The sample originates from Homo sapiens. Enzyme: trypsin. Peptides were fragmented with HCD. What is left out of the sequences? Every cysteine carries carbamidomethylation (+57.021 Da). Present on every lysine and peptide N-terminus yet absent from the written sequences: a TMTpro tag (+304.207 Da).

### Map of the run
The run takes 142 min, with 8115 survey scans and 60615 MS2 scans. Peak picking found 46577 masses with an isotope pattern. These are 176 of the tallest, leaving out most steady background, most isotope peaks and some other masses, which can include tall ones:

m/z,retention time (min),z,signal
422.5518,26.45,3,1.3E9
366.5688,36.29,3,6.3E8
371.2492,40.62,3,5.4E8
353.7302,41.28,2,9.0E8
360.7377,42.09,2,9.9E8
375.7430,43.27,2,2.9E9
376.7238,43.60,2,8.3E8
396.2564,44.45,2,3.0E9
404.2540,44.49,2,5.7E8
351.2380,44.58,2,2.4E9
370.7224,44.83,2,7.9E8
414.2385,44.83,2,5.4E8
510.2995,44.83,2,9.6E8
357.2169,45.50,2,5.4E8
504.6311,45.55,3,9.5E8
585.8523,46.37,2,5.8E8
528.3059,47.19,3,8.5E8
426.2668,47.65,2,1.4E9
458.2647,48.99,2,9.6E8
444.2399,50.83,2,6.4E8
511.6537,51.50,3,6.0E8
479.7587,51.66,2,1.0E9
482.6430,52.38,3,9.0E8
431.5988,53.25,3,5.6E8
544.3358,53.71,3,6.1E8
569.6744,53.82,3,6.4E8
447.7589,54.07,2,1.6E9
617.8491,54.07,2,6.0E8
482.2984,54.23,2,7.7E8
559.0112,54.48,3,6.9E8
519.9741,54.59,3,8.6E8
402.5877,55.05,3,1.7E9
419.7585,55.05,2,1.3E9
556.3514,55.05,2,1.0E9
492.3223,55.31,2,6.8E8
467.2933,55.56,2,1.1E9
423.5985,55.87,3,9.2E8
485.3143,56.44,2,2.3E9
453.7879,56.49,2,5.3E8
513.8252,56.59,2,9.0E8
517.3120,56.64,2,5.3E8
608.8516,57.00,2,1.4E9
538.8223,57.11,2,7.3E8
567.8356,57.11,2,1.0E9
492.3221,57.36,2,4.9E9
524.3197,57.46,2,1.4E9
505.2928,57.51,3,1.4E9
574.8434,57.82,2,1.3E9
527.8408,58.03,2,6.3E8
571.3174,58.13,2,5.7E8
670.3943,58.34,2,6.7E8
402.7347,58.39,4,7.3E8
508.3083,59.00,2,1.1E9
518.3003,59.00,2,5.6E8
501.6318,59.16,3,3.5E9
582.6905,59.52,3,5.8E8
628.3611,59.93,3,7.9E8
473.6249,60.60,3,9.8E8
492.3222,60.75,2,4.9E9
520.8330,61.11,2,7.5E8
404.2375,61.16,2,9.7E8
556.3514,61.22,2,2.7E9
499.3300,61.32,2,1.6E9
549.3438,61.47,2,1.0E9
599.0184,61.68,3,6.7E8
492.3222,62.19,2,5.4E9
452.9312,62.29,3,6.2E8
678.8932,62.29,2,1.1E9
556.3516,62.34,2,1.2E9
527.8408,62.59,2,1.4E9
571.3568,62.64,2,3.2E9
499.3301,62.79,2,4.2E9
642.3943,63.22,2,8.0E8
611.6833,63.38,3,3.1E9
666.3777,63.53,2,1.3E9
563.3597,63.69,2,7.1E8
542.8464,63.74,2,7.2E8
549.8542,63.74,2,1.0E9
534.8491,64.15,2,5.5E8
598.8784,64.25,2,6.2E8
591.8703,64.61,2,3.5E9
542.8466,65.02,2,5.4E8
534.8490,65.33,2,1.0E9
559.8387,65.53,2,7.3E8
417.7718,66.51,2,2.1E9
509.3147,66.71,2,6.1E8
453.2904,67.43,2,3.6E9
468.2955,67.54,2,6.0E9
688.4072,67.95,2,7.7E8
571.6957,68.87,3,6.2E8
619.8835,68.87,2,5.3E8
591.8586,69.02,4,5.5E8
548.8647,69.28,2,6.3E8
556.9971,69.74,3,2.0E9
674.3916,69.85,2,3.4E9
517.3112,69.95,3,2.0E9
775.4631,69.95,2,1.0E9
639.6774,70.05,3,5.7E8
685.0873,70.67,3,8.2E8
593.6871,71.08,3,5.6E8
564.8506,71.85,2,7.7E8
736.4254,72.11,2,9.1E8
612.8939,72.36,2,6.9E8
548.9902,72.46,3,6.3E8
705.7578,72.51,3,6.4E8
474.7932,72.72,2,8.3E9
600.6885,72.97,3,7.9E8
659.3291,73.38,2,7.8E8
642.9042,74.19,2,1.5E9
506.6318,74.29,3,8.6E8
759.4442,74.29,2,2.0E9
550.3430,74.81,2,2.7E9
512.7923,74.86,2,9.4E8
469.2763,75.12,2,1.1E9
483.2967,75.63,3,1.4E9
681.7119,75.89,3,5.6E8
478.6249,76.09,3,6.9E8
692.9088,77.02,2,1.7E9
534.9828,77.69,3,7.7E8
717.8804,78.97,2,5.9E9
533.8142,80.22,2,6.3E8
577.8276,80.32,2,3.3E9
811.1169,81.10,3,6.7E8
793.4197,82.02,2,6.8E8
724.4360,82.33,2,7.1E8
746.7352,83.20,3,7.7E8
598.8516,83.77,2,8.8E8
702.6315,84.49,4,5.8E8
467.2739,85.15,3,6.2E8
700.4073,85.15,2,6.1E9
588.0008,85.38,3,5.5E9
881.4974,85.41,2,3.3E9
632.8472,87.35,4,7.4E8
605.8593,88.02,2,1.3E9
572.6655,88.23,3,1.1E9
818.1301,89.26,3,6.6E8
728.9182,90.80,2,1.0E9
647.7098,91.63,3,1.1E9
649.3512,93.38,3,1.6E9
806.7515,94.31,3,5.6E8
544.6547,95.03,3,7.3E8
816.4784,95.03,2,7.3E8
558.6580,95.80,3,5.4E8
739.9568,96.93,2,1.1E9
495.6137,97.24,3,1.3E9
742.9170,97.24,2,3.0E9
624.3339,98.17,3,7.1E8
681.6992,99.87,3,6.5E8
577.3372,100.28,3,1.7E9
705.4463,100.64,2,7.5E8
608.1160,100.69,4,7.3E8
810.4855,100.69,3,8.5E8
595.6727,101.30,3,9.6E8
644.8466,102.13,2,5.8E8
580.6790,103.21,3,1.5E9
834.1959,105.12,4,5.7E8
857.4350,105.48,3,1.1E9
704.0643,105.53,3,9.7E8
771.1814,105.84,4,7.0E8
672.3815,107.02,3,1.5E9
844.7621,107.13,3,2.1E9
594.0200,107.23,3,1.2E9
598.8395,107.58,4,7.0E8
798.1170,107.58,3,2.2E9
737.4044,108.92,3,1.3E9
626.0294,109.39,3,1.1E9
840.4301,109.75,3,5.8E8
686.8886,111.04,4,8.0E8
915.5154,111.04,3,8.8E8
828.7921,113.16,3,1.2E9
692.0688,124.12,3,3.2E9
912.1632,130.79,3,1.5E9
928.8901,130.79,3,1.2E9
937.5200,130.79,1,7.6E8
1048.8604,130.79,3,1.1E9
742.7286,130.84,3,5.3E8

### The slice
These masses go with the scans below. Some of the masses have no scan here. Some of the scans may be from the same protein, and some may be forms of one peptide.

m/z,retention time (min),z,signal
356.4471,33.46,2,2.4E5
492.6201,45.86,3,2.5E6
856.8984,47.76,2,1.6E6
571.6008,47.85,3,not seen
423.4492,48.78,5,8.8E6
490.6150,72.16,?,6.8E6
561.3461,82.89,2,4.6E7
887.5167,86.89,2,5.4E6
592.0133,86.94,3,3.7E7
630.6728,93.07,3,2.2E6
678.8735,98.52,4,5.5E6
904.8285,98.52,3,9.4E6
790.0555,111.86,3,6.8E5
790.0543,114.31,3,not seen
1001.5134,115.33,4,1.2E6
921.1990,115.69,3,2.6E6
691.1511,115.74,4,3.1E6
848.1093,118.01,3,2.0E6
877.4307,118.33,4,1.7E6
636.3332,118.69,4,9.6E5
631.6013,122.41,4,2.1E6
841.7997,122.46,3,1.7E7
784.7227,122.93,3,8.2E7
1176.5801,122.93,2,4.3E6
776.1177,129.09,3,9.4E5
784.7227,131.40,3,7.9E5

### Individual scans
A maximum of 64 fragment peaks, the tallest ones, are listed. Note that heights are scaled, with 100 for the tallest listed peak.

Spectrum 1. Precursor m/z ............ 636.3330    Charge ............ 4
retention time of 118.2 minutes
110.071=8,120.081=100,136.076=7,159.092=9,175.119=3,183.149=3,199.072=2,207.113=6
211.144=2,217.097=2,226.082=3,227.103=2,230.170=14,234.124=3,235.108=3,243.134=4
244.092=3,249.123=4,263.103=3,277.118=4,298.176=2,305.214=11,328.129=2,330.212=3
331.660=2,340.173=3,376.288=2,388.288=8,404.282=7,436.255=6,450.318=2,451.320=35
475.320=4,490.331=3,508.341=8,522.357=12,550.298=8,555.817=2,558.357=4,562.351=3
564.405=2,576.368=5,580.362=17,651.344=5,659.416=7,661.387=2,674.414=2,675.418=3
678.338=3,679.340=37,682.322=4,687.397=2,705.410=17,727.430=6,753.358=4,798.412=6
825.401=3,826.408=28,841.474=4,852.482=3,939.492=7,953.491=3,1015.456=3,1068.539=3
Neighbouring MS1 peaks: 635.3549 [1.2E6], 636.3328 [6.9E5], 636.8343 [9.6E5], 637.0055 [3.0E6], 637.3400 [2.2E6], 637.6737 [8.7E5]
Proposed peptide: VATEFESFSFDATFHAK
Confidence in the match: confident, 99%
Next best: none in contention
From: Caspase-3 (CASP3, P42574)
Annotated peaks: 110.071 is imm. H, 120.081 is imm. F, 207.113 is int. SF-CO, 217.097 is int. SF-H2O, 235.108 is int. SF, 249.123 is int. TF, 263.103 is int. FD, 277.118 is int. EF, 305.214 is whole tag, 330.212 is y3^2, 376.288 is a1, 404.282 is b1, 451.320 is y1, 475.320 is b2, 522.357 is y2, 558.357 is b3-H2O, 576.368 is b3, 659.416 is y3, 687.397 is b4-H2O, 705.410 is b4, 852.482 is b5
Looks chimeric with: MNEFLENFEK (3+), giving 550.298 is b2, 580.362 is y2, 679.340 is b3, 727.430 is y3, 826.408 is b4, 841.474 is y4, 939.492 is b5, 1068.539 is b6

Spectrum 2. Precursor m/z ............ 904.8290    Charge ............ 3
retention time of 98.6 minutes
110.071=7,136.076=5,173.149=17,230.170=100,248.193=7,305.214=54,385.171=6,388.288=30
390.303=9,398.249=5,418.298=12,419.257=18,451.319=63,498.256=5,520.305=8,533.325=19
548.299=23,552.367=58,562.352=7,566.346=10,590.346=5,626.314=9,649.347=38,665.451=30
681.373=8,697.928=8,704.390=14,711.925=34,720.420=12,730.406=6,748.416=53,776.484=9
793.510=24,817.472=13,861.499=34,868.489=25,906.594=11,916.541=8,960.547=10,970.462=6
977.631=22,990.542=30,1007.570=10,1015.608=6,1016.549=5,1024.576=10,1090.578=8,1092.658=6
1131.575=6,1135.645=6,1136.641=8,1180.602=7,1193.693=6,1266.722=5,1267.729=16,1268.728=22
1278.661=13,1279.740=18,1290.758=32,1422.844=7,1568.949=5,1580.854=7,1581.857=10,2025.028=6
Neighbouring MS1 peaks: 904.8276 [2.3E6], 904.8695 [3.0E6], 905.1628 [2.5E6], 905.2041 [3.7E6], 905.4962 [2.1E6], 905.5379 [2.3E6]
Proposed peptide: IDGNLVVRPYTPISSDDDK
Confidence in the match: confident, 99%
Next best: none in contention
From: NADH-cytochrome b5 reductase 3 (CYB5R3, P00387)
Annotated peaks: 136.076 is imm. Y, 305.214 is whole tag, 390.303 is a1, 418.298 is b1, 451.319 is y1, 533.325 is b2, 562.352 is a3, 566.346 is y2, 590.346 is b3, 681.373 is y3, 704.390 is b4, 817.472 is b5, 916.541 is b6, 970.462 is y6, 1015.608 is b7, 1016.549 is b16^2, 1090.578 is y17^2, 1131.575 is b18^2, 1180.602 is y8
Looks chimeric with: NETVIEKPTDALQITK (3+), giving 548.299 is b2, 552.367 is y2, 649.347 is b3, 665.451 is y3, 748.416 is b4, 793.510 is y4, 861.499 is b5, 906.594 is y5, 977.631 is y6, 990.542 is b6, 1092.658 is y7, 1290.758 is y9, 1422.844 is b7

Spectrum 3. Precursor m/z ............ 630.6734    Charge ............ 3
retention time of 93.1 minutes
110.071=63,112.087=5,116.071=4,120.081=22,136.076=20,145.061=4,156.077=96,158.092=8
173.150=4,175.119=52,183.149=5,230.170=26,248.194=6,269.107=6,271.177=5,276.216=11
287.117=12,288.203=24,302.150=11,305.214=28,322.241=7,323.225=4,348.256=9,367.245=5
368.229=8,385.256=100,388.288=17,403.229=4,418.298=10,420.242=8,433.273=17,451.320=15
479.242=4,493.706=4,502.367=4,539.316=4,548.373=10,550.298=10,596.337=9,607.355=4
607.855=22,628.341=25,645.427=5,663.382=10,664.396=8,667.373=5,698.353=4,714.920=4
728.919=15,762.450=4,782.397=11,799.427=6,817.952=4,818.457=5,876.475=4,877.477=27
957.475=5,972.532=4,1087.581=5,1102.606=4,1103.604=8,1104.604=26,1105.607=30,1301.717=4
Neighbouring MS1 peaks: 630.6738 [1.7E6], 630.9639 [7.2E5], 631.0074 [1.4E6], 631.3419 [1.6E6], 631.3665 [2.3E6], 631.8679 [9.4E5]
Proposed peptide: QYADKLEFMH
Confidence in the match: confident, 99%
Next best: none in contention
From: Caspase-3 (CASP3, P42574)
Annotated peaks: 110.071 is imm. H, 120.081 is imm. F, 136.076 is imm. Y, 156.077 is y1, 269.107 is y2-H2O, 287.117 is y2, 305.214 is whole tag, 433.273 is b1, 596.337 is b2, 607.855 is b5^2, 664.396 is b6^2, 667.373 is b3, 728.919 is b7^2, 782.397 is b4

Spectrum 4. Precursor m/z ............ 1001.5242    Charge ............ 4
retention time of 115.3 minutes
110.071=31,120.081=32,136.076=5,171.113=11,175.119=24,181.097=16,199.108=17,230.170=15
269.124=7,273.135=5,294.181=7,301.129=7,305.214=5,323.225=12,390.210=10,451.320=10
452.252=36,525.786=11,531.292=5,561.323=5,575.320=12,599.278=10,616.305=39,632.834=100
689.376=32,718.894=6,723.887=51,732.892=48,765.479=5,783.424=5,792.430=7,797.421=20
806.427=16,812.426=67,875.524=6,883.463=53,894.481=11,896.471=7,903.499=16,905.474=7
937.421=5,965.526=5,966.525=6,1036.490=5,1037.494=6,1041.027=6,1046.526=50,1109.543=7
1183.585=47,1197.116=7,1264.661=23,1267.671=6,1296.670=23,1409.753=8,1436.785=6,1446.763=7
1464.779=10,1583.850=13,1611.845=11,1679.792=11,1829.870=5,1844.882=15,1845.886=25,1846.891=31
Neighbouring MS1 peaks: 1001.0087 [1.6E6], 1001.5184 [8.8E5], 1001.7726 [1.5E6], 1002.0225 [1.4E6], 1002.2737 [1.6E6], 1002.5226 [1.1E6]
Proposed peptide: RQQADFVDLSFPTISSTGPNGAIIHYAPVPETNR
Confidence in the match: confident, 99%
Next best: none in contention
From: Xaa-Pro aminopeptidase 1 (XPNPEP1, Q9NQW7)
Annotated peaks: 110.071 is imm. H, 120.081 is imm. F, 136.076 is imm. Y, 171.113 is int. PT-CO, 175.119 is y1, 181.097 is int. PT-H2O, 199.108 is int. PT, 269.124 is int. GPN, 273.135 is int. HY-CO, 294.181 is int. PVP, 301.129 is int. HY, 305.214 is whole tag, 390.210 is y3, 452.252 is b5^2, 525.786 is b6^2, 575.320 is b7^2, 599.278 is y5-NH3, 616.305 is y5, 632.834 is b8^2, 689.376 is b9^2, 723.887 is b10-H2O^2, 732.892 is b10^2, 797.421 is b11-H2O^2, 806.427 is b11^2, 812.426 is y7, 883.463 is y8, 896.471 is b13-H2O^2, 903.499 is b5, 905.474 is b13^2, 1041.027 is y20^2, 1046.526 is y9, 1183.585 is y10, 1264.661 is b8, 1296.670 is y11, 1409.753 is y12, 1436.785 is a10, 1446.763 is b10-H2O, 1464.779 is b10, 1583.850 is a11, 1611.845 is b11

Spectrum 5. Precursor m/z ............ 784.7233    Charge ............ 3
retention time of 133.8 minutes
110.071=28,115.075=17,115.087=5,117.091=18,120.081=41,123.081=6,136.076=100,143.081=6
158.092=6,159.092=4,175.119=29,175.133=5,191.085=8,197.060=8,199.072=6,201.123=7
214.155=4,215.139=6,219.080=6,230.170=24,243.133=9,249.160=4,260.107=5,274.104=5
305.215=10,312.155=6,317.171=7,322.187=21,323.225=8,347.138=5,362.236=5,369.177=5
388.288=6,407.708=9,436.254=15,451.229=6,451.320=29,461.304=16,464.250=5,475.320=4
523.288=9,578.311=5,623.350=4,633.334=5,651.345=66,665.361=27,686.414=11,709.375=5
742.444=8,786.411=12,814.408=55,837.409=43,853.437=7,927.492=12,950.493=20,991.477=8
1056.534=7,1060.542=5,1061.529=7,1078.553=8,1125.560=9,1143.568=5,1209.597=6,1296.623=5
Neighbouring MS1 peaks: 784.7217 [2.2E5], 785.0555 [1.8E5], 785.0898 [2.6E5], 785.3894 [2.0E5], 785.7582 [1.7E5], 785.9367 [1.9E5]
Proposed peptide: MSQYLESMQIGDTIEFR
Confidence in the match: confident, 99%
Next best: none in contention
From: NADH-cytochrome b5 reductase 3 (CYB5R3, P00387)
Annotated peaks: 120.081 is imm. F, 136.076 is imm. Y, 158.092 is y1-NH3, 175.119 is y1, 191.085 is int. SM-CO, 215.139 is int. TI, 219.080 is int. SM, 243.133 is int. LE, 260.107 is int. MQ, 274.104 is int. GDT, 305.215 is whole tag, 322.187 is y2, 347.138 is int. SMQ, 436.254 is b1, 451.229 is y3, 523.288 is b2, 623.350 is a3, 633.334 is b3-H2O, 651.345 is b3, 665.361 is y5, 786.411 is a4, 814.408 is b4, 837.409 is y7, 927.492 is b5, 950.493 is y8, 1056.534 is b6, 1060.542 is y9-H2O, 1061.529 is y9-NH3, 1078.553 is y9, 1125.560 is b7-H2O, 1143.568 is b7, 1209.597 is y10, 1296.623 is y11

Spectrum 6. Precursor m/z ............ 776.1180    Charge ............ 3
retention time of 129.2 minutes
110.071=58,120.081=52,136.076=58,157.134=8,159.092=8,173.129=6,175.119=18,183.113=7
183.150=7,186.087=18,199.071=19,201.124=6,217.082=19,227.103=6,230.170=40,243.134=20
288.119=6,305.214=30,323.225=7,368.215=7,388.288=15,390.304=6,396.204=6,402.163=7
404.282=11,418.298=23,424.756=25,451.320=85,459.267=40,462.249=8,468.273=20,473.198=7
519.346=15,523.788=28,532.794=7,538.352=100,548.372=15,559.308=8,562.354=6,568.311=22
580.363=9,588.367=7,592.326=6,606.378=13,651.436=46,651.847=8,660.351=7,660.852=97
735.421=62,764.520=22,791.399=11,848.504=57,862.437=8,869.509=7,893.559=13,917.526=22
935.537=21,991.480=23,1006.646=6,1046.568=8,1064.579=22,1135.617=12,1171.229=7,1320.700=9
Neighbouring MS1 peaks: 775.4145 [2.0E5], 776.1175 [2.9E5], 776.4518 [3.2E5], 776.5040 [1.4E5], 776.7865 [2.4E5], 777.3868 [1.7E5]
Proposed peptide: ITSELSEANALELLSK
Confidence in the match: confident, 99%
Next best: none in contention
From: Telomere-associated protein RIF1 (RIF1, Q5UIP0)
Annotated peaks: 173.129 is int. LS-CO, 183.113 is int. LS-H2O, 186.087 is int. AN, 199.071 is int. SE-H2O, 201.124 is int. LS, 217.082 is int. SE, 243.134 is int. EL, 288.119 is int. SEA, 305.214 is whole tag, 390.304 is a1, 402.163 is int. SEAN, 418.298 is b1, 451.320 is y1, 519.346 is b2, 538.352 is y2, 588.367 is b3-H2O, 606.378 is b3, 651.436 is y3, 735.421 is b4, 764.520 is y4, 848.504 is b5, 893.559 is y5, 917.526 is b6-H2O, 935.537 is b6, 1006.646 is y6, 1046.568 is b7-H2O, 1064.579 is b7, 1135.617 is b8, 1320.700 is b10

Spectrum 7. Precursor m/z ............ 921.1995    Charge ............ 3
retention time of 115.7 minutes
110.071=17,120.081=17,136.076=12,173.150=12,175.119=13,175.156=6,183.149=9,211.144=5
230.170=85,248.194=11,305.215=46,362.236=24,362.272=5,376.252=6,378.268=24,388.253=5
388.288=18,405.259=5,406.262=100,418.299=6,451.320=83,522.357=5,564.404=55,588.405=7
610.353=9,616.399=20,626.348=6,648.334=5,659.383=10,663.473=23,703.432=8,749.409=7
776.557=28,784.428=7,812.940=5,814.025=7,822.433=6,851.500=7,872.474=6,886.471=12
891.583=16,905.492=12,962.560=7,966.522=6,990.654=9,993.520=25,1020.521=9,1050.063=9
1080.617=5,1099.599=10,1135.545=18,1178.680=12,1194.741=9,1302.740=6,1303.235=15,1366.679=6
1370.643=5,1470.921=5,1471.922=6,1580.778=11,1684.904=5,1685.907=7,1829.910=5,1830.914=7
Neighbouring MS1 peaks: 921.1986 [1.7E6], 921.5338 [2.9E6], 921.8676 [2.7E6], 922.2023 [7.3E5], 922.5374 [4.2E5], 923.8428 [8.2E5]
Proposed peptide: TPISSDDDKGFVDLVIK
Confidence in the match: confident, 99%
Next best: none in contention
From: NADH-cytochrome b5 reductase 3 (CYB5R3, P00387)
Annotated peaks: 120.081 is imm. F, 183.149 is int. PI-CO, 211.144 is int. PI, 305.215 is whole tag, 378.268 is a1, 406.262 is b1, 451.320 is y1, 564.404 is y2, 588.405 is a3, 616.399 is b3, 663.473 is y3, 703.432 is b4, 776.557 is y4, 784.428 is b9^2, 812.940 is b10^2, 814.025 is y9^2, 886.471 is b11^2, 891.583 is y5, 905.492 is b6, 990.654 is y6, 993.520 is b13^2, 1020.521 is b7, 1050.063 is b14^2, 1099.599 is b15^2, 1135.545 is b8, 1194.741 is y8

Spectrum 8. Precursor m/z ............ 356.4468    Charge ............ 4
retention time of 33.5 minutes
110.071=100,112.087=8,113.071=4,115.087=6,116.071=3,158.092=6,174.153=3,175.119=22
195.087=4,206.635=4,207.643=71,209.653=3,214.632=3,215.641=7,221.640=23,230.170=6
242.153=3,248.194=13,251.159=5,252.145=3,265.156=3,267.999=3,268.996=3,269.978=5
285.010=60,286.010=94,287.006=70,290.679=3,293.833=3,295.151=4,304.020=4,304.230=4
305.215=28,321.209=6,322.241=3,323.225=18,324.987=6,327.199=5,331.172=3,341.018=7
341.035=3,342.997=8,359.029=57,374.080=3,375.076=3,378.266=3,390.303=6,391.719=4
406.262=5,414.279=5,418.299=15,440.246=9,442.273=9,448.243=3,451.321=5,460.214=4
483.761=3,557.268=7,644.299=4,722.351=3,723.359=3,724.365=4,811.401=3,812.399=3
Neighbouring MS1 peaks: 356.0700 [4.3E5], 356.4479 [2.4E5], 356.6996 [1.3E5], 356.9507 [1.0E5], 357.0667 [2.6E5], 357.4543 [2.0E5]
Proposed peptide: unknown

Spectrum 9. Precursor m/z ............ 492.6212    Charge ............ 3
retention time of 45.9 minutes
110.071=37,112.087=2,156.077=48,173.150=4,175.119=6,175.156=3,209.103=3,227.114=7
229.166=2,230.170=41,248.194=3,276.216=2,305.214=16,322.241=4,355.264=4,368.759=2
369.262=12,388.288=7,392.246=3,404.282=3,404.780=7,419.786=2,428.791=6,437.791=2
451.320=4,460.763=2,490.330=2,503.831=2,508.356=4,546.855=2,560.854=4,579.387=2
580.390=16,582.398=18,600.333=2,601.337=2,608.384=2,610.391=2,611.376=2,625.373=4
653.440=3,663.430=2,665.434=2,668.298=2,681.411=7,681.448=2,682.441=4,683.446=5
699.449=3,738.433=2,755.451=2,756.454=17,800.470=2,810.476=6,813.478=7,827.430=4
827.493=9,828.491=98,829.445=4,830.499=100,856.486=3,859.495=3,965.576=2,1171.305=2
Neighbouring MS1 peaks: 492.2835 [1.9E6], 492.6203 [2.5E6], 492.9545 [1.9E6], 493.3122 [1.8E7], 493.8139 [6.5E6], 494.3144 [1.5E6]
Proposed peptide: KAPTNEAH
Confidence in the match: confident, 99%
Next best: none in contention
From: PWWP domain-containing DNA repair factor 3B (PWWP3B, Q5H9M0)
Annotated peaks: 110.071 is imm. H, 156.077 is y1, 209.103 is y2-H2O, 227.114 is y2, 305.214 is whole tag, 369.262 is b1^2, 404.780 is b2^2, 503.831 is b4^2, 560.854 is b5^2, 625.373 is b6^2, 668.298 is y6

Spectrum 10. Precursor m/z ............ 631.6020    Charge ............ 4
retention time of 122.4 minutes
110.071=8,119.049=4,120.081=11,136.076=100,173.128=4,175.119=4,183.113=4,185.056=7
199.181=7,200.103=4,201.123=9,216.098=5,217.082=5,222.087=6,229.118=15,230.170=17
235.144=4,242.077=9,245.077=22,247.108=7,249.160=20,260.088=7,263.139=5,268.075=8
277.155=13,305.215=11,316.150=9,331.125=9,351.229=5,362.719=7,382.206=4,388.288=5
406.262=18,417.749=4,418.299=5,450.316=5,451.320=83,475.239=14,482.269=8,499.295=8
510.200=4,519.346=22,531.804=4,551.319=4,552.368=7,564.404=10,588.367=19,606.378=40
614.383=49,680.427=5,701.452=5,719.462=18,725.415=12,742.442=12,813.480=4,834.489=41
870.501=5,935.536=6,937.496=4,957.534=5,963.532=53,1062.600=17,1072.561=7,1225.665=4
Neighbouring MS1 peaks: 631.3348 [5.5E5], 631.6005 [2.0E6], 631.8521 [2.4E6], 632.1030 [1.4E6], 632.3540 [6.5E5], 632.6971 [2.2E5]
Proposed peptide: TLSLDEVYLIDSGAQYK
Confidence in the match: confident, 99%
Next best: none in contention
From: Xaa-Pro aminopeptidase 1 (XPNPEP1, Q9NQW7)
Annotated peaks: 136.076 is imm. Y, 173.128 is int. LS-CO, 183.113 is int. LS-H2O, 200.103 is int. AQ, 201.123 is int. LS, 216.098 is int. SGA, 217.082 is int. DE-CO, 229.118 is int. LD, 235.144 is int. VY-CO, 242.077 is int. DSG-H2O, 245.077 is int. DE, 249.160 is int. YL-CO, 260.088 is int. DSG, 263.139 is int. VY, 277.155 is int. YL, 305.215 is whole tag, 316.150 is int. SLD, 331.125 is int. DSGA, 406.262 is b1, 451.320 is y1, 519.346 is b2, 588.367 is b3-H2O, 606.378 is b3, 614.383 is y2, 701.452 is b4-H2O, 719.462 is b4, 725.415 is y3-NH3, 742.442 is y3, 813.480 is y4, 834.489 is b5, 870.501 is y5, 935.536 is a6, 957.534 is y6, 963.532 is b6, 1062.600 is b7, 1072.561 is y7, 1225.665 is b8

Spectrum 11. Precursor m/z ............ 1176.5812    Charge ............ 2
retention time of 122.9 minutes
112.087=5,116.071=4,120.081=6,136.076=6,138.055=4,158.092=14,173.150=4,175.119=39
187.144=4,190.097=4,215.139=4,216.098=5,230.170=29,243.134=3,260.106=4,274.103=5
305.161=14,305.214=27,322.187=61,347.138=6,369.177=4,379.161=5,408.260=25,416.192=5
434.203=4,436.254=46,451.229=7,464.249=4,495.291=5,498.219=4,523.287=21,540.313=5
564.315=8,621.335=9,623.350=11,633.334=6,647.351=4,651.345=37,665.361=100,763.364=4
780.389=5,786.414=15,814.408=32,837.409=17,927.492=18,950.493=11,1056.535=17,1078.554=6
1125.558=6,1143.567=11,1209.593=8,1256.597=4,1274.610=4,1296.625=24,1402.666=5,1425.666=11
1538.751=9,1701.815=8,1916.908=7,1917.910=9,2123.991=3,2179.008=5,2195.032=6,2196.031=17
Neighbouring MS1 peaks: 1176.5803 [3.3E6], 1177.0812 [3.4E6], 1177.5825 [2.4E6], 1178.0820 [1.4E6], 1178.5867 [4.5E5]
Same neutral mass as scan 5, in a different charge state, but 11 min earlier. Shared peaks include that scan's y2, y3, y5, y7, y8, y9, y10 and y11.
Proposed peptide: MSQYLESMQIGDTIEFR
Confidence in the match: confident, 99%
Next best: none in contention
From: NADH-cytochrome b5 reductase 3 (CYB5R3, P00387)
Annotated peaks: 112.087 is imm. R-NH3, 120.081 is imm. F, 136.076 is imm. Y, 158.092 is y1-NH3, 175.119 is y1, 187.144 is int. TI-CO, 215.139 is int. TI, 216.098 is int. SQ, 243.134 is int. LE, 260.106 is int. MQ, 274.103 is int. GDT, 305.161 is y2-NH3, 305.214 is whole tag, 322.187 is y2, 347.138 is int. SMQ, 379.161 is int. SQY, 408.260 is a1, 434.203 is y3-NH3, 436.254 is b1, 451.229 is y3, 495.291 is a2, 523.287 is b2, 564.315 is y4, 623.350 is a3, 633.334 is b3-H2O, 647.351 is y5-H2O, 651.345 is b3, 665.361 is y5, 763.364 is y6-NH3, 780.389 is y6, 786.414 is a4, 814.408 is b4, 837.409 is y7, 927.492 is b5, 950.493 is y8, 1056.535 is b6, 1078.554 is y9, 1125.558 is b7-H2O, 1143.567 is b7, 1209.593 is y10, 1256.597 is b8-H2O, 1274.610 is b8, 1296.625 is y11, 1402.666 is b9, 1425.666 is y12, 1538.751 is y13, 1701.815 is y14, 1916.908 is y16, 1917.910 is y16+i

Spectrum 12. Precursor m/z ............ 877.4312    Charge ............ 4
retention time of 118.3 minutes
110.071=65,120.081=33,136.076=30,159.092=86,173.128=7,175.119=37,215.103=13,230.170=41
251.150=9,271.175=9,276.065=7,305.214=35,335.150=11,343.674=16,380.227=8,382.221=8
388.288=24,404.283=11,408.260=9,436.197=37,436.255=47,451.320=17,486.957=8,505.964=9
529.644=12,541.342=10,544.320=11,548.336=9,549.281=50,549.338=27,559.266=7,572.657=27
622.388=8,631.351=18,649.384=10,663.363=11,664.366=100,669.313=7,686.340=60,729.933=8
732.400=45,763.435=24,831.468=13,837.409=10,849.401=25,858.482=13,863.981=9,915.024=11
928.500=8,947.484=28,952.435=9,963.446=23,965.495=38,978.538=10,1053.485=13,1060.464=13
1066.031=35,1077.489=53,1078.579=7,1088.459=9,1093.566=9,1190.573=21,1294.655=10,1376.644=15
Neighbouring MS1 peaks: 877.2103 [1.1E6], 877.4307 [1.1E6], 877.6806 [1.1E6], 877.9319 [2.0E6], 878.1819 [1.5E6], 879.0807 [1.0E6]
Proposed peptide: MIDVDSLTDKECDWLNNYHLTCR
Confidence in the match: confident, 99%
Next best: none in contention
From: Xaa-Pro aminopeptidase 1 (XPNPEP1, Q9NQW7)
Annotated peaks: 110.071 is imm. H, 136.076 is imm. Y, 159.092 is imm. W, 175.119 is y1, 215.103 is int. DV, 251.150 is int. HL, 276.065 is int. CD, 305.214 is whole tag, 335.150 is y2, 343.674 is y5^2, 408.260 is a1, 436.197 is y3, 436.255 is b1, 548.336 is int. DK, 549.281 is y4, 549.338 is b2, 649.384 is int. TDK, 664.366 is b3, 669.313 is y5-NH3, 686.340 is y5, 763.435 is b4, 837.409 is int. DKEC, 849.401 is y6, 863.981 is b10^2, 928.500 is b11^2, 947.484 is b6-H2O, 963.446 is y7, 965.495 is b6, 1060.464 is y8-NH3, 1066.031 is b13^2, 1077.489 is y8, 1078.579 is b7, 1190.573 is y9, 1294.655 is b9, 1376.644 is y10

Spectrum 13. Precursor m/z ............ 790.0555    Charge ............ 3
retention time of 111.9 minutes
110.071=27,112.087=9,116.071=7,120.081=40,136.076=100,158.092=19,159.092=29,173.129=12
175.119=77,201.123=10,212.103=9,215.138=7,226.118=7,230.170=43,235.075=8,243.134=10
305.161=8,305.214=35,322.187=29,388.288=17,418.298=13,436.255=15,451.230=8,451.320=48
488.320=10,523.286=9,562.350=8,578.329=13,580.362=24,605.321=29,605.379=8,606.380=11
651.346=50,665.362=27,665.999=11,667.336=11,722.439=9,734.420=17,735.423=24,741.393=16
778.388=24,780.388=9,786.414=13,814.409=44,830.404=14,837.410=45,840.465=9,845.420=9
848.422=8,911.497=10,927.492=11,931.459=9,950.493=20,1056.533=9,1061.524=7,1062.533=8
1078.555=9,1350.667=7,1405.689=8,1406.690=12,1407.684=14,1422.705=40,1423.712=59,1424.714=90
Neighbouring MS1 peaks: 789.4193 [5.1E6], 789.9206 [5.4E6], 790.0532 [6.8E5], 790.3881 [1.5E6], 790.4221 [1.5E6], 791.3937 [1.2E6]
Relative to scan 5, the neutral mass is about 16.00 Da heavier. The peaks in common include that scan's b6, y1, y2, y3, y5, y7, y8 and y9.
Proposed peptide: MSQYLESM(ox)QIGDTIEFR
Confidence in the match: confident, 99%
Next best: none in contention
From: NADH-cytochrome b5 reductase 3 (CYB5R3, P00387)
Annotated peaks: 112.087 is imm. R-NH3, 120.081 is imm. F, 136.076 is imm. Y, 158.092 is y1-NH3, 175.119 is y1, 215.138 is int. TI, 226.118 is y3^2, 235.075 is int. SM(ox), 243.134 is int. LE, 305.161 is y2-NH3, 305.214 is whole tag, 322.187 is y2, 436.255 is b1, 451.230 is y3, 523.286 is b2, 651.346 is b3, 665.362 is y5, 780.388 is y6, 786.414 is a4, 814.409 is b4, 837.410 is y7, 927.492 is b5, 950.493 is y8, 1056.533 is b6, 1061.524 is y9-NH3, 1062.533 is y9-NH3+i, 1078.555 is y9

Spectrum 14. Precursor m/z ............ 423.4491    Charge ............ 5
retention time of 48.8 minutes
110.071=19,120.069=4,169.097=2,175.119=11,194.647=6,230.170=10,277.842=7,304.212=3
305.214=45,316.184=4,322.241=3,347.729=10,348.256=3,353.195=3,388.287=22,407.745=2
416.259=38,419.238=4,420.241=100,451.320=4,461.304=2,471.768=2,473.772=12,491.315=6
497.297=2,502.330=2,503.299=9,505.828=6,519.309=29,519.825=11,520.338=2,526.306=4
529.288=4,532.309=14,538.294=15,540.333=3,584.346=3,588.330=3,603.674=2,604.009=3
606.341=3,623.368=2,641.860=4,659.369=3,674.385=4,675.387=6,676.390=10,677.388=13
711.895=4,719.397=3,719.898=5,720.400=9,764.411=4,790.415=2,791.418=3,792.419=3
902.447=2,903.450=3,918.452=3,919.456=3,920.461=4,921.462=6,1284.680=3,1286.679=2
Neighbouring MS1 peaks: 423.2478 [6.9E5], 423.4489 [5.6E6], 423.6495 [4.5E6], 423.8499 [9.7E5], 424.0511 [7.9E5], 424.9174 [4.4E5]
Proposed peptide: DVSKEDHSKR
Confidence in the match: confident, 99%
Next best: none in contention
From: Caspase-3 (CASP3, P42574)
Annotated peaks: 110.071 is imm. H, 175.119 is y1, 277.842 is y4^3, 304.212 is y2^2, 305.214 is whole tag, 316.184 is y5^3, 347.729 is y3^2, 407.745 is y4-NH3^2, 416.259 is y4^2, 420.241 is b1, 473.772 is y5^2, 491.315 is a2, 502.330 is int. SK-H2O, 503.299 is y7^3, 519.309 is b2, 519.825 is b4^2, 520.338 is int. SK, 529.288 is y6-H2O^2, 532.309 is y8^3, 538.294 is y6^2, 584.346 is b5^2, 588.330 is b3-H2O, 606.341 is b3, 641.860 is b6^2, 764.411 is int. SKED

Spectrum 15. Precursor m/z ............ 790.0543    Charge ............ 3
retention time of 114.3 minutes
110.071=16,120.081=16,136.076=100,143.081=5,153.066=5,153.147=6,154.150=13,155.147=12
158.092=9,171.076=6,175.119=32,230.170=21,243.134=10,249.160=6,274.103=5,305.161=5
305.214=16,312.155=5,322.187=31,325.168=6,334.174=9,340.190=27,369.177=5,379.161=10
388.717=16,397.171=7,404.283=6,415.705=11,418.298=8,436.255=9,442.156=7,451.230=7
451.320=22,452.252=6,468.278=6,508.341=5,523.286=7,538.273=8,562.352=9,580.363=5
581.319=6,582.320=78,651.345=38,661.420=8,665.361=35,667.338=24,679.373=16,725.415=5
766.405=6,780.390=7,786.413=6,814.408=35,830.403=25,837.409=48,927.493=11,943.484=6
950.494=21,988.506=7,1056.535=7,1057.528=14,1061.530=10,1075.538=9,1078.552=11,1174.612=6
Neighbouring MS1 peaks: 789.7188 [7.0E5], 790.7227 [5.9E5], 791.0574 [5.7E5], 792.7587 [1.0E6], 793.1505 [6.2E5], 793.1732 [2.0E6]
Same precursor as scan 13, but 2 min later. Shared peaks include scan 13's y1, y2, y3, y5, y6, y7, y8 and y9.
Proposed peptide: MSQYLESM(ox)QIGDTIEFR
Confidence in the match: confident, 98%
Next best: none in contention
From: NADH-cytochrome b5 reductase 3 (CYB5R3, P00387)
Annotated peaks: 120.081 is imm. F, 136.076 is imm. Y, 158.092 is y1-NH3, 175.119 is y1, 243.134 is int. LE, 274.103 is int. GDT, 305.161 is y2-NH3, 305.214 is whole tag, 322.187 is y2, 379.161 is int. SQY, 436.255 is b1, 451.230 is y3, 523.286 is b2, 651.345 is b3, 665.361 is y5, 780.390 is y6, 786.413 is a4, 814.408 is b4, 837.409 is y7, 927.493 is b5, 950.494 is y8, 1056.535 is b6, 1061.530 is y9-NH3, 1078.552 is y9

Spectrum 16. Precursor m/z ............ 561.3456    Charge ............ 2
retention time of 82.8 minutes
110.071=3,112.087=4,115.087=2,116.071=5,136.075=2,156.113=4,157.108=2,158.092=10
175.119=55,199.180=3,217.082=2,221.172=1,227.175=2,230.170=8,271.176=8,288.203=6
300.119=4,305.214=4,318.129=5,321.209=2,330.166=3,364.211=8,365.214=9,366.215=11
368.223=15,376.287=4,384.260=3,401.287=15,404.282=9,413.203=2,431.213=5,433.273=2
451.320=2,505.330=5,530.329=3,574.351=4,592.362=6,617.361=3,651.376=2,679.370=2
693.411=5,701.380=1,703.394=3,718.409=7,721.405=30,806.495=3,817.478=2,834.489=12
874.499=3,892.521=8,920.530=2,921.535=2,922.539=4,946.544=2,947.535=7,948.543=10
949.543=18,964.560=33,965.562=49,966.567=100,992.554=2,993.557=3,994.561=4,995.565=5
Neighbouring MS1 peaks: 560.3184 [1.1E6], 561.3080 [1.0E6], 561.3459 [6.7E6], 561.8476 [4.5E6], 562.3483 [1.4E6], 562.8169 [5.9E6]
Proposed peptide: VTSELLR
Confidence in the match: confident, 99%
Next best: none in contention
From: Xaa-Pro aminopeptidase 1 (XPNPEP1, Q9NQW7) (or a close relative)
Annotated peaks: 112.087 is imm. R-NH3, 157.108 is y1-H2O, 158.092 is y1-NH3, 175.119 is y1, 271.176 is y2-NH3, 288.203 is y2, 300.119 is int. TSE-H2O, 305.214 is whole tag, 318.129 is int. TSE, 330.166 is int. SEL, 376.287 is a1, 384.260 is y3-NH3, 401.287 is y3, 404.282 is b1, 431.213 is int. TSEL, 505.330 is b2, 530.329 is y4, 574.351 is b3-H2O, 592.362 is b3, 617.361 is y5, 693.411 is a4, 701.380 is y6-NH3, 703.394 is b4-H2O, 718.409 is y6, 721.405 is b4, 806.495 is a5, 834.489 is b5

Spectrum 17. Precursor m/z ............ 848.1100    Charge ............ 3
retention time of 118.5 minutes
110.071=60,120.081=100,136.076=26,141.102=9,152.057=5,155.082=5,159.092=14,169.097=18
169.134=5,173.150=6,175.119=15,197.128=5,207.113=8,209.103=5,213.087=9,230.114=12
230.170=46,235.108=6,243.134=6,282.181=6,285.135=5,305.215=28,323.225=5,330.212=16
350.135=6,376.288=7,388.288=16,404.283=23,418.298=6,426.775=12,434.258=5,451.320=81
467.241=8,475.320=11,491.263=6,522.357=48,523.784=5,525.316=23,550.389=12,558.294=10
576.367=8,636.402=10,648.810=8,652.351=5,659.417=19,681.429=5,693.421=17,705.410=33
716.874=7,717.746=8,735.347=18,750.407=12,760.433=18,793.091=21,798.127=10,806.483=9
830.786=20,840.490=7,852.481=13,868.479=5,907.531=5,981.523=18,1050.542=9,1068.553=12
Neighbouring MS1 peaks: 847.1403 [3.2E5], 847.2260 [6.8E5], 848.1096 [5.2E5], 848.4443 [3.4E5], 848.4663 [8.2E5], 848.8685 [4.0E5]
Same neutral mass as scan 1, in a different charge state and at about the same time. Recurring here: scan 1's b2, b3, b4, b5, y1, y2, y3 and y3^2.
Proposed peptide: VATEFESFSFDATFHAK
Confidence in the match: confident, 99%
Next best: none in contention
From: Caspase-3 (CASP3, P42574)
Annotated peaks: 110.071 is imm. H, 120.081 is imm. F, 207.113 is int. SF-CO, 209.103 is int. HA, 235.108 is int. SF, 285.135 is int. FH, 305.215 is whole tag, 330.212 is y3^2, 350.135 is int. SFD, 376.288 is a1, 404.283 is b1, 451.320 is y1, 475.320 is b2, 522.357 is y2, 576.367 is b3, 659.417 is y3, 705.410 is b4, 806.483 is y4, 852.481 is b5, 907.531 is y5, 981.523 is b6, 1050.542 is b7-H2O, 1068.553 is b7

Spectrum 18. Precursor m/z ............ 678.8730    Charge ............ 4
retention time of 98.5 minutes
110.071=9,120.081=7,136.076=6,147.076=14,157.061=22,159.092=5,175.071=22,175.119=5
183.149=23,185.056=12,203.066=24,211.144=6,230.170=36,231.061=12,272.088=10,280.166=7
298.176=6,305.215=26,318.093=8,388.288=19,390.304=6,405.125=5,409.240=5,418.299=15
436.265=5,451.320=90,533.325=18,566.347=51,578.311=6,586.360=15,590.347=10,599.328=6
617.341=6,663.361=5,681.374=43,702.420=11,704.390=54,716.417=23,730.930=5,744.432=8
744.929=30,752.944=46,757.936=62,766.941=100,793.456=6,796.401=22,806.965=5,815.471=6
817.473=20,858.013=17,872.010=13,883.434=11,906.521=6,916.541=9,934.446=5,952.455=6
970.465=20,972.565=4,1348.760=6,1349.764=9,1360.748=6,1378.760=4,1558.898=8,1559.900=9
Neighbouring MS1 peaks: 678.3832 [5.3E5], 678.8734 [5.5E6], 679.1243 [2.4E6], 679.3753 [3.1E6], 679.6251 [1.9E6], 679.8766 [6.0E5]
Same neutral mass as scan 2, in a different charge state and at about the same time. Shared peaks include scan 2's b3, b4, b5, b6, y1, y2, y3 and y6.
Proposed peptide: IDGNLVVRPYTPISSDDDK
Confidence in the match: confident, 99%
Next best: none in contention
From: NADH-cytochrome b5 reductase 3 (CYB5R3, P00387)
Annotated peaks: 136.076 is imm. Y, 147.076 is int. SS-CO, 157.061 is int. SS-H2O, 175.071 is int. SS, 183.149 is int. PI-CO, 185.056 is int. SD-H2O, 203.066 is int. SD, 211.144 is int. PI, 231.061 is int. DD, 280.166 is int. PIS-H2O, 298.176 is int. PIS, 305.215 is whole tag, 318.093 is int. SDD, 390.304 is a1, 405.125 is int. SSDD, 418.299 is b1, 451.320 is y1, 533.325 is b2, 566.347 is y2, 586.360 is b8^2, 590.347 is b3, 663.361 is y3-H2O, 681.374 is y3, 704.390 is b4, 716.417 is b10^2, 757.936 is b11-H2O^2, 766.941 is b11^2, 796.401 is y4, 815.471 is b12^2, 817.473 is b5, 872.010 is b13^2, 883.434 is y5, 906.521 is b14-H2O^2, 916.541 is b6, 952.455 is y6-H2O, 970.465 is y6

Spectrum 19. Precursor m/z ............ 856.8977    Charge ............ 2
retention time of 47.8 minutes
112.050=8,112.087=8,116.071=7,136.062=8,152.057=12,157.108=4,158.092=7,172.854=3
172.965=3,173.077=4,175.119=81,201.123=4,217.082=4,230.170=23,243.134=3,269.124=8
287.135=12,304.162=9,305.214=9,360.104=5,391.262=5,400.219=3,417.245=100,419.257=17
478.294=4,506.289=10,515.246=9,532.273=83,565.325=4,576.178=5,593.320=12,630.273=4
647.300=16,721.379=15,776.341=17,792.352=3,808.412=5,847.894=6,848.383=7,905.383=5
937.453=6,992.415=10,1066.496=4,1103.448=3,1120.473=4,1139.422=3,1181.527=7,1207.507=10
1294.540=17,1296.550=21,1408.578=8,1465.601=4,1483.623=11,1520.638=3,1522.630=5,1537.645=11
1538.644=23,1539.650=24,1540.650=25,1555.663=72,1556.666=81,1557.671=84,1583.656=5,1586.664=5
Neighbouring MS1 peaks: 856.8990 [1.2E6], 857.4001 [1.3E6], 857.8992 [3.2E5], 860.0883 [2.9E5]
Proposed peptide: NSSQSEEDDIER
Confidence in the match: confident, 99%
Next best: none in contention
From: BCL2/adenovirus E1B 19 kDa protein-interacting protein 3 (BNIP3, Q12983)
Annotated peaks: 112.087 is imm. R-NH3, 157.108 is y1-H2O, 158.092 is y1-NH3, 175.119 is y1, 217.082 is int. SE, 243.134 is int. IE, 287.135 is y2-NH3, 304.162 is y2, 305.214 is whole tag, 360.104 is int. EDD, 391.262 is a1, 400.219 is y3-NH3, 417.245 is y3, 419.257 is b1, 478.294 is a2, 506.289 is b2, 515.246 is y4-NH3, 532.273 is y4, 565.325 is a3, 593.320 is b3, 630.273 is y5-NH3, 647.300 is y5, 721.379 is b4, 776.341 is y6, 808.412 is b5, 847.894 is parent-H2O^2, 848.383 is parent-NH3^2, 905.383 is y7, 937.453 is b6, 992.415 is y8, 1066.496 is b7, 1103.448 is y9-NH3, 1120.473 is y9, 1181.527 is b8, 1207.507 is y10, 1294.540 is y11, 1296.550 is b9

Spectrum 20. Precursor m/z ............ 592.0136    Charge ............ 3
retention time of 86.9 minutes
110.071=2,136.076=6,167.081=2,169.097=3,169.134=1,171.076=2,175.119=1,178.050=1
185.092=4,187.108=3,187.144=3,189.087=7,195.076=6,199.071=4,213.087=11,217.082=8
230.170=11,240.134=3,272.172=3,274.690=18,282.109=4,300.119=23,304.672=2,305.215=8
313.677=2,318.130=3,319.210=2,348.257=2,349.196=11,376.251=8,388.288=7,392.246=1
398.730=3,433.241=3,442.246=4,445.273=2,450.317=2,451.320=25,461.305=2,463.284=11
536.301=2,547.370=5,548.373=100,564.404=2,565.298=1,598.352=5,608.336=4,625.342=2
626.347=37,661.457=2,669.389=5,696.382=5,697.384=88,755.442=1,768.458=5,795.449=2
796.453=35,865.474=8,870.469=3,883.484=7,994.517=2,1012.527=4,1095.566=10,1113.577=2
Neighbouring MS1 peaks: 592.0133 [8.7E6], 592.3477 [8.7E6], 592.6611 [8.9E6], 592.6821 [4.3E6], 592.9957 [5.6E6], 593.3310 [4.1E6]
Proposed peptide: ASYAVSETIPK
Confidence in the match: confident, 99%
Next best: none in contention
From: Xaa-Pro aminopeptidase 1 (XPNPEP1, Q9NQW7)
Annotated peaks: 136.076 is imm. Y, 169.097 is int. VS-H2O, 187.108 is int. VS, 189.087 is int. SE-CO, 199.071 is int. SE-H2O, 217.082 is int. SE, 274.690 is y2^2, 300.119 is int. SET-H2O, 305.215 is whole tag, 318.130 is int. SET, 348.257 is a1, 376.251 is b1, 445.273 is b2-H2O, 451.320 is y1, 463.284 is b2, 548.373 is y2, 598.352 is a3, 608.336 is b3-H2O, 626.347 is b3, 661.457 is y3, 669.389 is a4, 697.384 is b4, 768.458 is a5, 796.453 is b5, 865.474 is b6-H2O, 883.484 is b6, 994.517 is b7-H2O, 1012.527 is b7, 1095.566 is b8-H2O, 1113.577 is b8

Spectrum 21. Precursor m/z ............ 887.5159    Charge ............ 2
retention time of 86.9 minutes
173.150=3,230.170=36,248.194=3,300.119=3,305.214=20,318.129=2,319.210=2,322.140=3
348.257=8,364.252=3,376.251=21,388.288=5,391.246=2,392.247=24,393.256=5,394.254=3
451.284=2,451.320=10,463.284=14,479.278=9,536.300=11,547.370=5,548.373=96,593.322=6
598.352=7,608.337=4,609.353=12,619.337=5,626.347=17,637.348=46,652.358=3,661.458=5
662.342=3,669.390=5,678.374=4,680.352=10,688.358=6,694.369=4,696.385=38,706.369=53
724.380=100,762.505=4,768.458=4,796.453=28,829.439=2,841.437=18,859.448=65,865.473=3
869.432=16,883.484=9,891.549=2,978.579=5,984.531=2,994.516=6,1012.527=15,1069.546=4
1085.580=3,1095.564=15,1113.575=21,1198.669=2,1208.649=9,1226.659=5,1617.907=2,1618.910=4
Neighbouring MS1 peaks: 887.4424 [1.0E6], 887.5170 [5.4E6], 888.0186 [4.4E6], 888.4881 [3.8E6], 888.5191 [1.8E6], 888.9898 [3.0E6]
The same neutral mass as scan 20, in a different charge state and at about the same time. The peaks in common include that scan's b3, b5, b6, b7, b8, y1, y2 and y3.
Proposed peptide: ASYAVSETIPK
Confidence in the match: confident, 99%
Next best: none in contention
From: Xaa-Pro aminopeptidase 1 (XPNPEP1, Q9NQW7)
Annotated peaks: 300.119 is int. SET-H2O, 305.214 is whole tag, 318.129 is int. SET, 322.140 is int. SYA, 348.257 is a1, 376.251 is b1, 451.320 is y1, 463.284 is b2, 548.373 is y2, 598.352 is a3, 608.337 is b3-H2O, 626.347 is b3, 661.458 is y3, 762.505 is y4, 768.458 is a5, 796.453 is b5, 865.473 is b6-H2O, 883.484 is b6, 891.549 is y5, 978.579 is y6, 984.531 is a7, 994.516 is b7-H2O, 1012.527 is b7, 1085.580 is a8, 1095.564 is b8-H2O, 1113.575 is b8, 1198.669 is a9, 1208.649 is b9-H2O, 1226.659 is b9

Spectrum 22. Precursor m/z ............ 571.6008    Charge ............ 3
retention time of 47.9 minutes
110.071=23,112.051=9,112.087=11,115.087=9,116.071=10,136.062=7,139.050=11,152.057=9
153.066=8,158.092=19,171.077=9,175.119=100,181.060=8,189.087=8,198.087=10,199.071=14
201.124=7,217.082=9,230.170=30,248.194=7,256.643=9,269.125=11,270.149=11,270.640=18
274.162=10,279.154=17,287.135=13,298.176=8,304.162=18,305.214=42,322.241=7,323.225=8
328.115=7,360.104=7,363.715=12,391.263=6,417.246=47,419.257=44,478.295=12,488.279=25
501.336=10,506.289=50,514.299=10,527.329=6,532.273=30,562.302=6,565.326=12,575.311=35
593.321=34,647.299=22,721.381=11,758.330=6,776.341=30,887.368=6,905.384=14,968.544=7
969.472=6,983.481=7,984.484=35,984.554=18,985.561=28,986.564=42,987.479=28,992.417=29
The same neutral mass as scan 19, at another charge and at about the same time. Shared peaks include that scan's y1, y2, y3, y4, y5, y6, y7 and y8.
Proposed peptide: NSSQSEEDDIER
Confidence in the match: confident, 99%
Next best: none in contention
From: BCL2/adenovirus E1B 19 kDa protein-interacting protein 3 (BNIP3, Q12983)
Annotated peaks: 112.087 is imm. R-NH3, 158.092 is y1-NH3, 175.119 is y1, 189.087 is int. SE-CO, 199.071 is int. SE-H2O, 217.082 is int. SE, 287.135 is y2-NH3, 304.162 is y2, 305.214 is whole tag, 360.104 is int. EDD, 391.263 is a1, 417.246 is y3, 419.257 is b1, 478.295 is a2, 488.279 is b2-H2O, 506.289 is b2, 532.273 is y4, 565.326 is a3, 575.311 is b3-H2O, 593.321 is b3, 647.299 is y5, 721.381 is b4, 758.330 is y6-H2O, 776.341 is y6, 887.368 is y7-H2O, 905.384 is y7, 992.417 is y8

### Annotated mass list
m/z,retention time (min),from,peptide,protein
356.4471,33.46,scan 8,no label,-
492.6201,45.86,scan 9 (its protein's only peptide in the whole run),KAPTNEAH,PWWP3B (rests on one peptide)
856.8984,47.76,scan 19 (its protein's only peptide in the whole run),NSSQSEEDDIER,BNIP3 (rests on one peptide)
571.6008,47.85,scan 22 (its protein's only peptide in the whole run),NSSQSEEDDIER,BNIP3 (rests on one peptide)
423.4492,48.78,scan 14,DVSKEDHSKR,CASP3
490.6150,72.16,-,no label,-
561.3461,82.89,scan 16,VTSELLR,XPNPEP1 (or a close relative)
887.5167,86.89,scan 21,ASYAVSETIPK,XPNPEP1
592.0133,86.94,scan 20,ASYAVSETIPK,XPNPEP1
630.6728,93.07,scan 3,QYADKLEFMH,CASP3
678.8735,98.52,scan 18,IDGNLVVRPYTPISSDDDK,CYB5R3
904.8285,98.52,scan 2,IDGNLVVRPYTPISSDDDK,CYB5R3
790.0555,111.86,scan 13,MSQYLESM(ox)QIGDTIEFR,CYB5R3
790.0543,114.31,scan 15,MSQYLESM(ox)QIGDTIEFR,CYB5R3
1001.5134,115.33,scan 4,RQQADFVDLSFPTISSTGPNGAIIHYAPVPETNR,XPNPEP1
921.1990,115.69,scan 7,TPISSDDDKGFVDLVIK,CYB5R3
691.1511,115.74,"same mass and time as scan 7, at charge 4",TPISSDDDKGFVDLVIK,CYB5R3
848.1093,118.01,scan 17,VATEFESFSFDATFHAK,CASP3
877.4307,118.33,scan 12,MIDVDSLTDKECDWLNNYHLTCR,XPNPEP1
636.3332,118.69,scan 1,VATEFESFSFDATFHAK,CASP3
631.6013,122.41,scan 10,TLSLDEVYLIDSGAQYK,XPNPEP1
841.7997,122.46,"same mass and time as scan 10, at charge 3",TLSLDEVYLIDSGAQYK,XPNPEP1
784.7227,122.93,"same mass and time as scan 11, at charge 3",MSQYLESMQIGDTIEFR,CYB5R3
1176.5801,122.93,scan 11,MSQYLESMQIGDTIEFR,CYB5R3
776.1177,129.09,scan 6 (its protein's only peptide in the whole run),ITSELSEANALELLSK,RIF1 (rests on one peptide)
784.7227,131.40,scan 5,MSQYLESMQIGDTIEFR,CYB5R3

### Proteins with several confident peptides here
- Scans 1, 3, 14 and 17: 3 peptides of Caspase-3 (CASP3, P42574). These scans cover residues 102-111, 225-234 and 243-259 of its 277 residues.
- Scans 2, 5, 7, 11, 13, 15 and 18: 3 peptides of NADH-cytochrome b5 reductase 3 (CYB5R3, P00387). These scans cover residues 85-111 and 127-143 of its 301 residues.
- Scans 4, 10, 12, 16, 20 and 21: 5 peptides of Xaa-Pro aminopeptidase 1 (XPNPEP1, Q9NQW7). These scans cover residues 5-11, 294-304, 371-421 and 571-593 of its 623 residues. 1 of the peptides could also come from a close relative.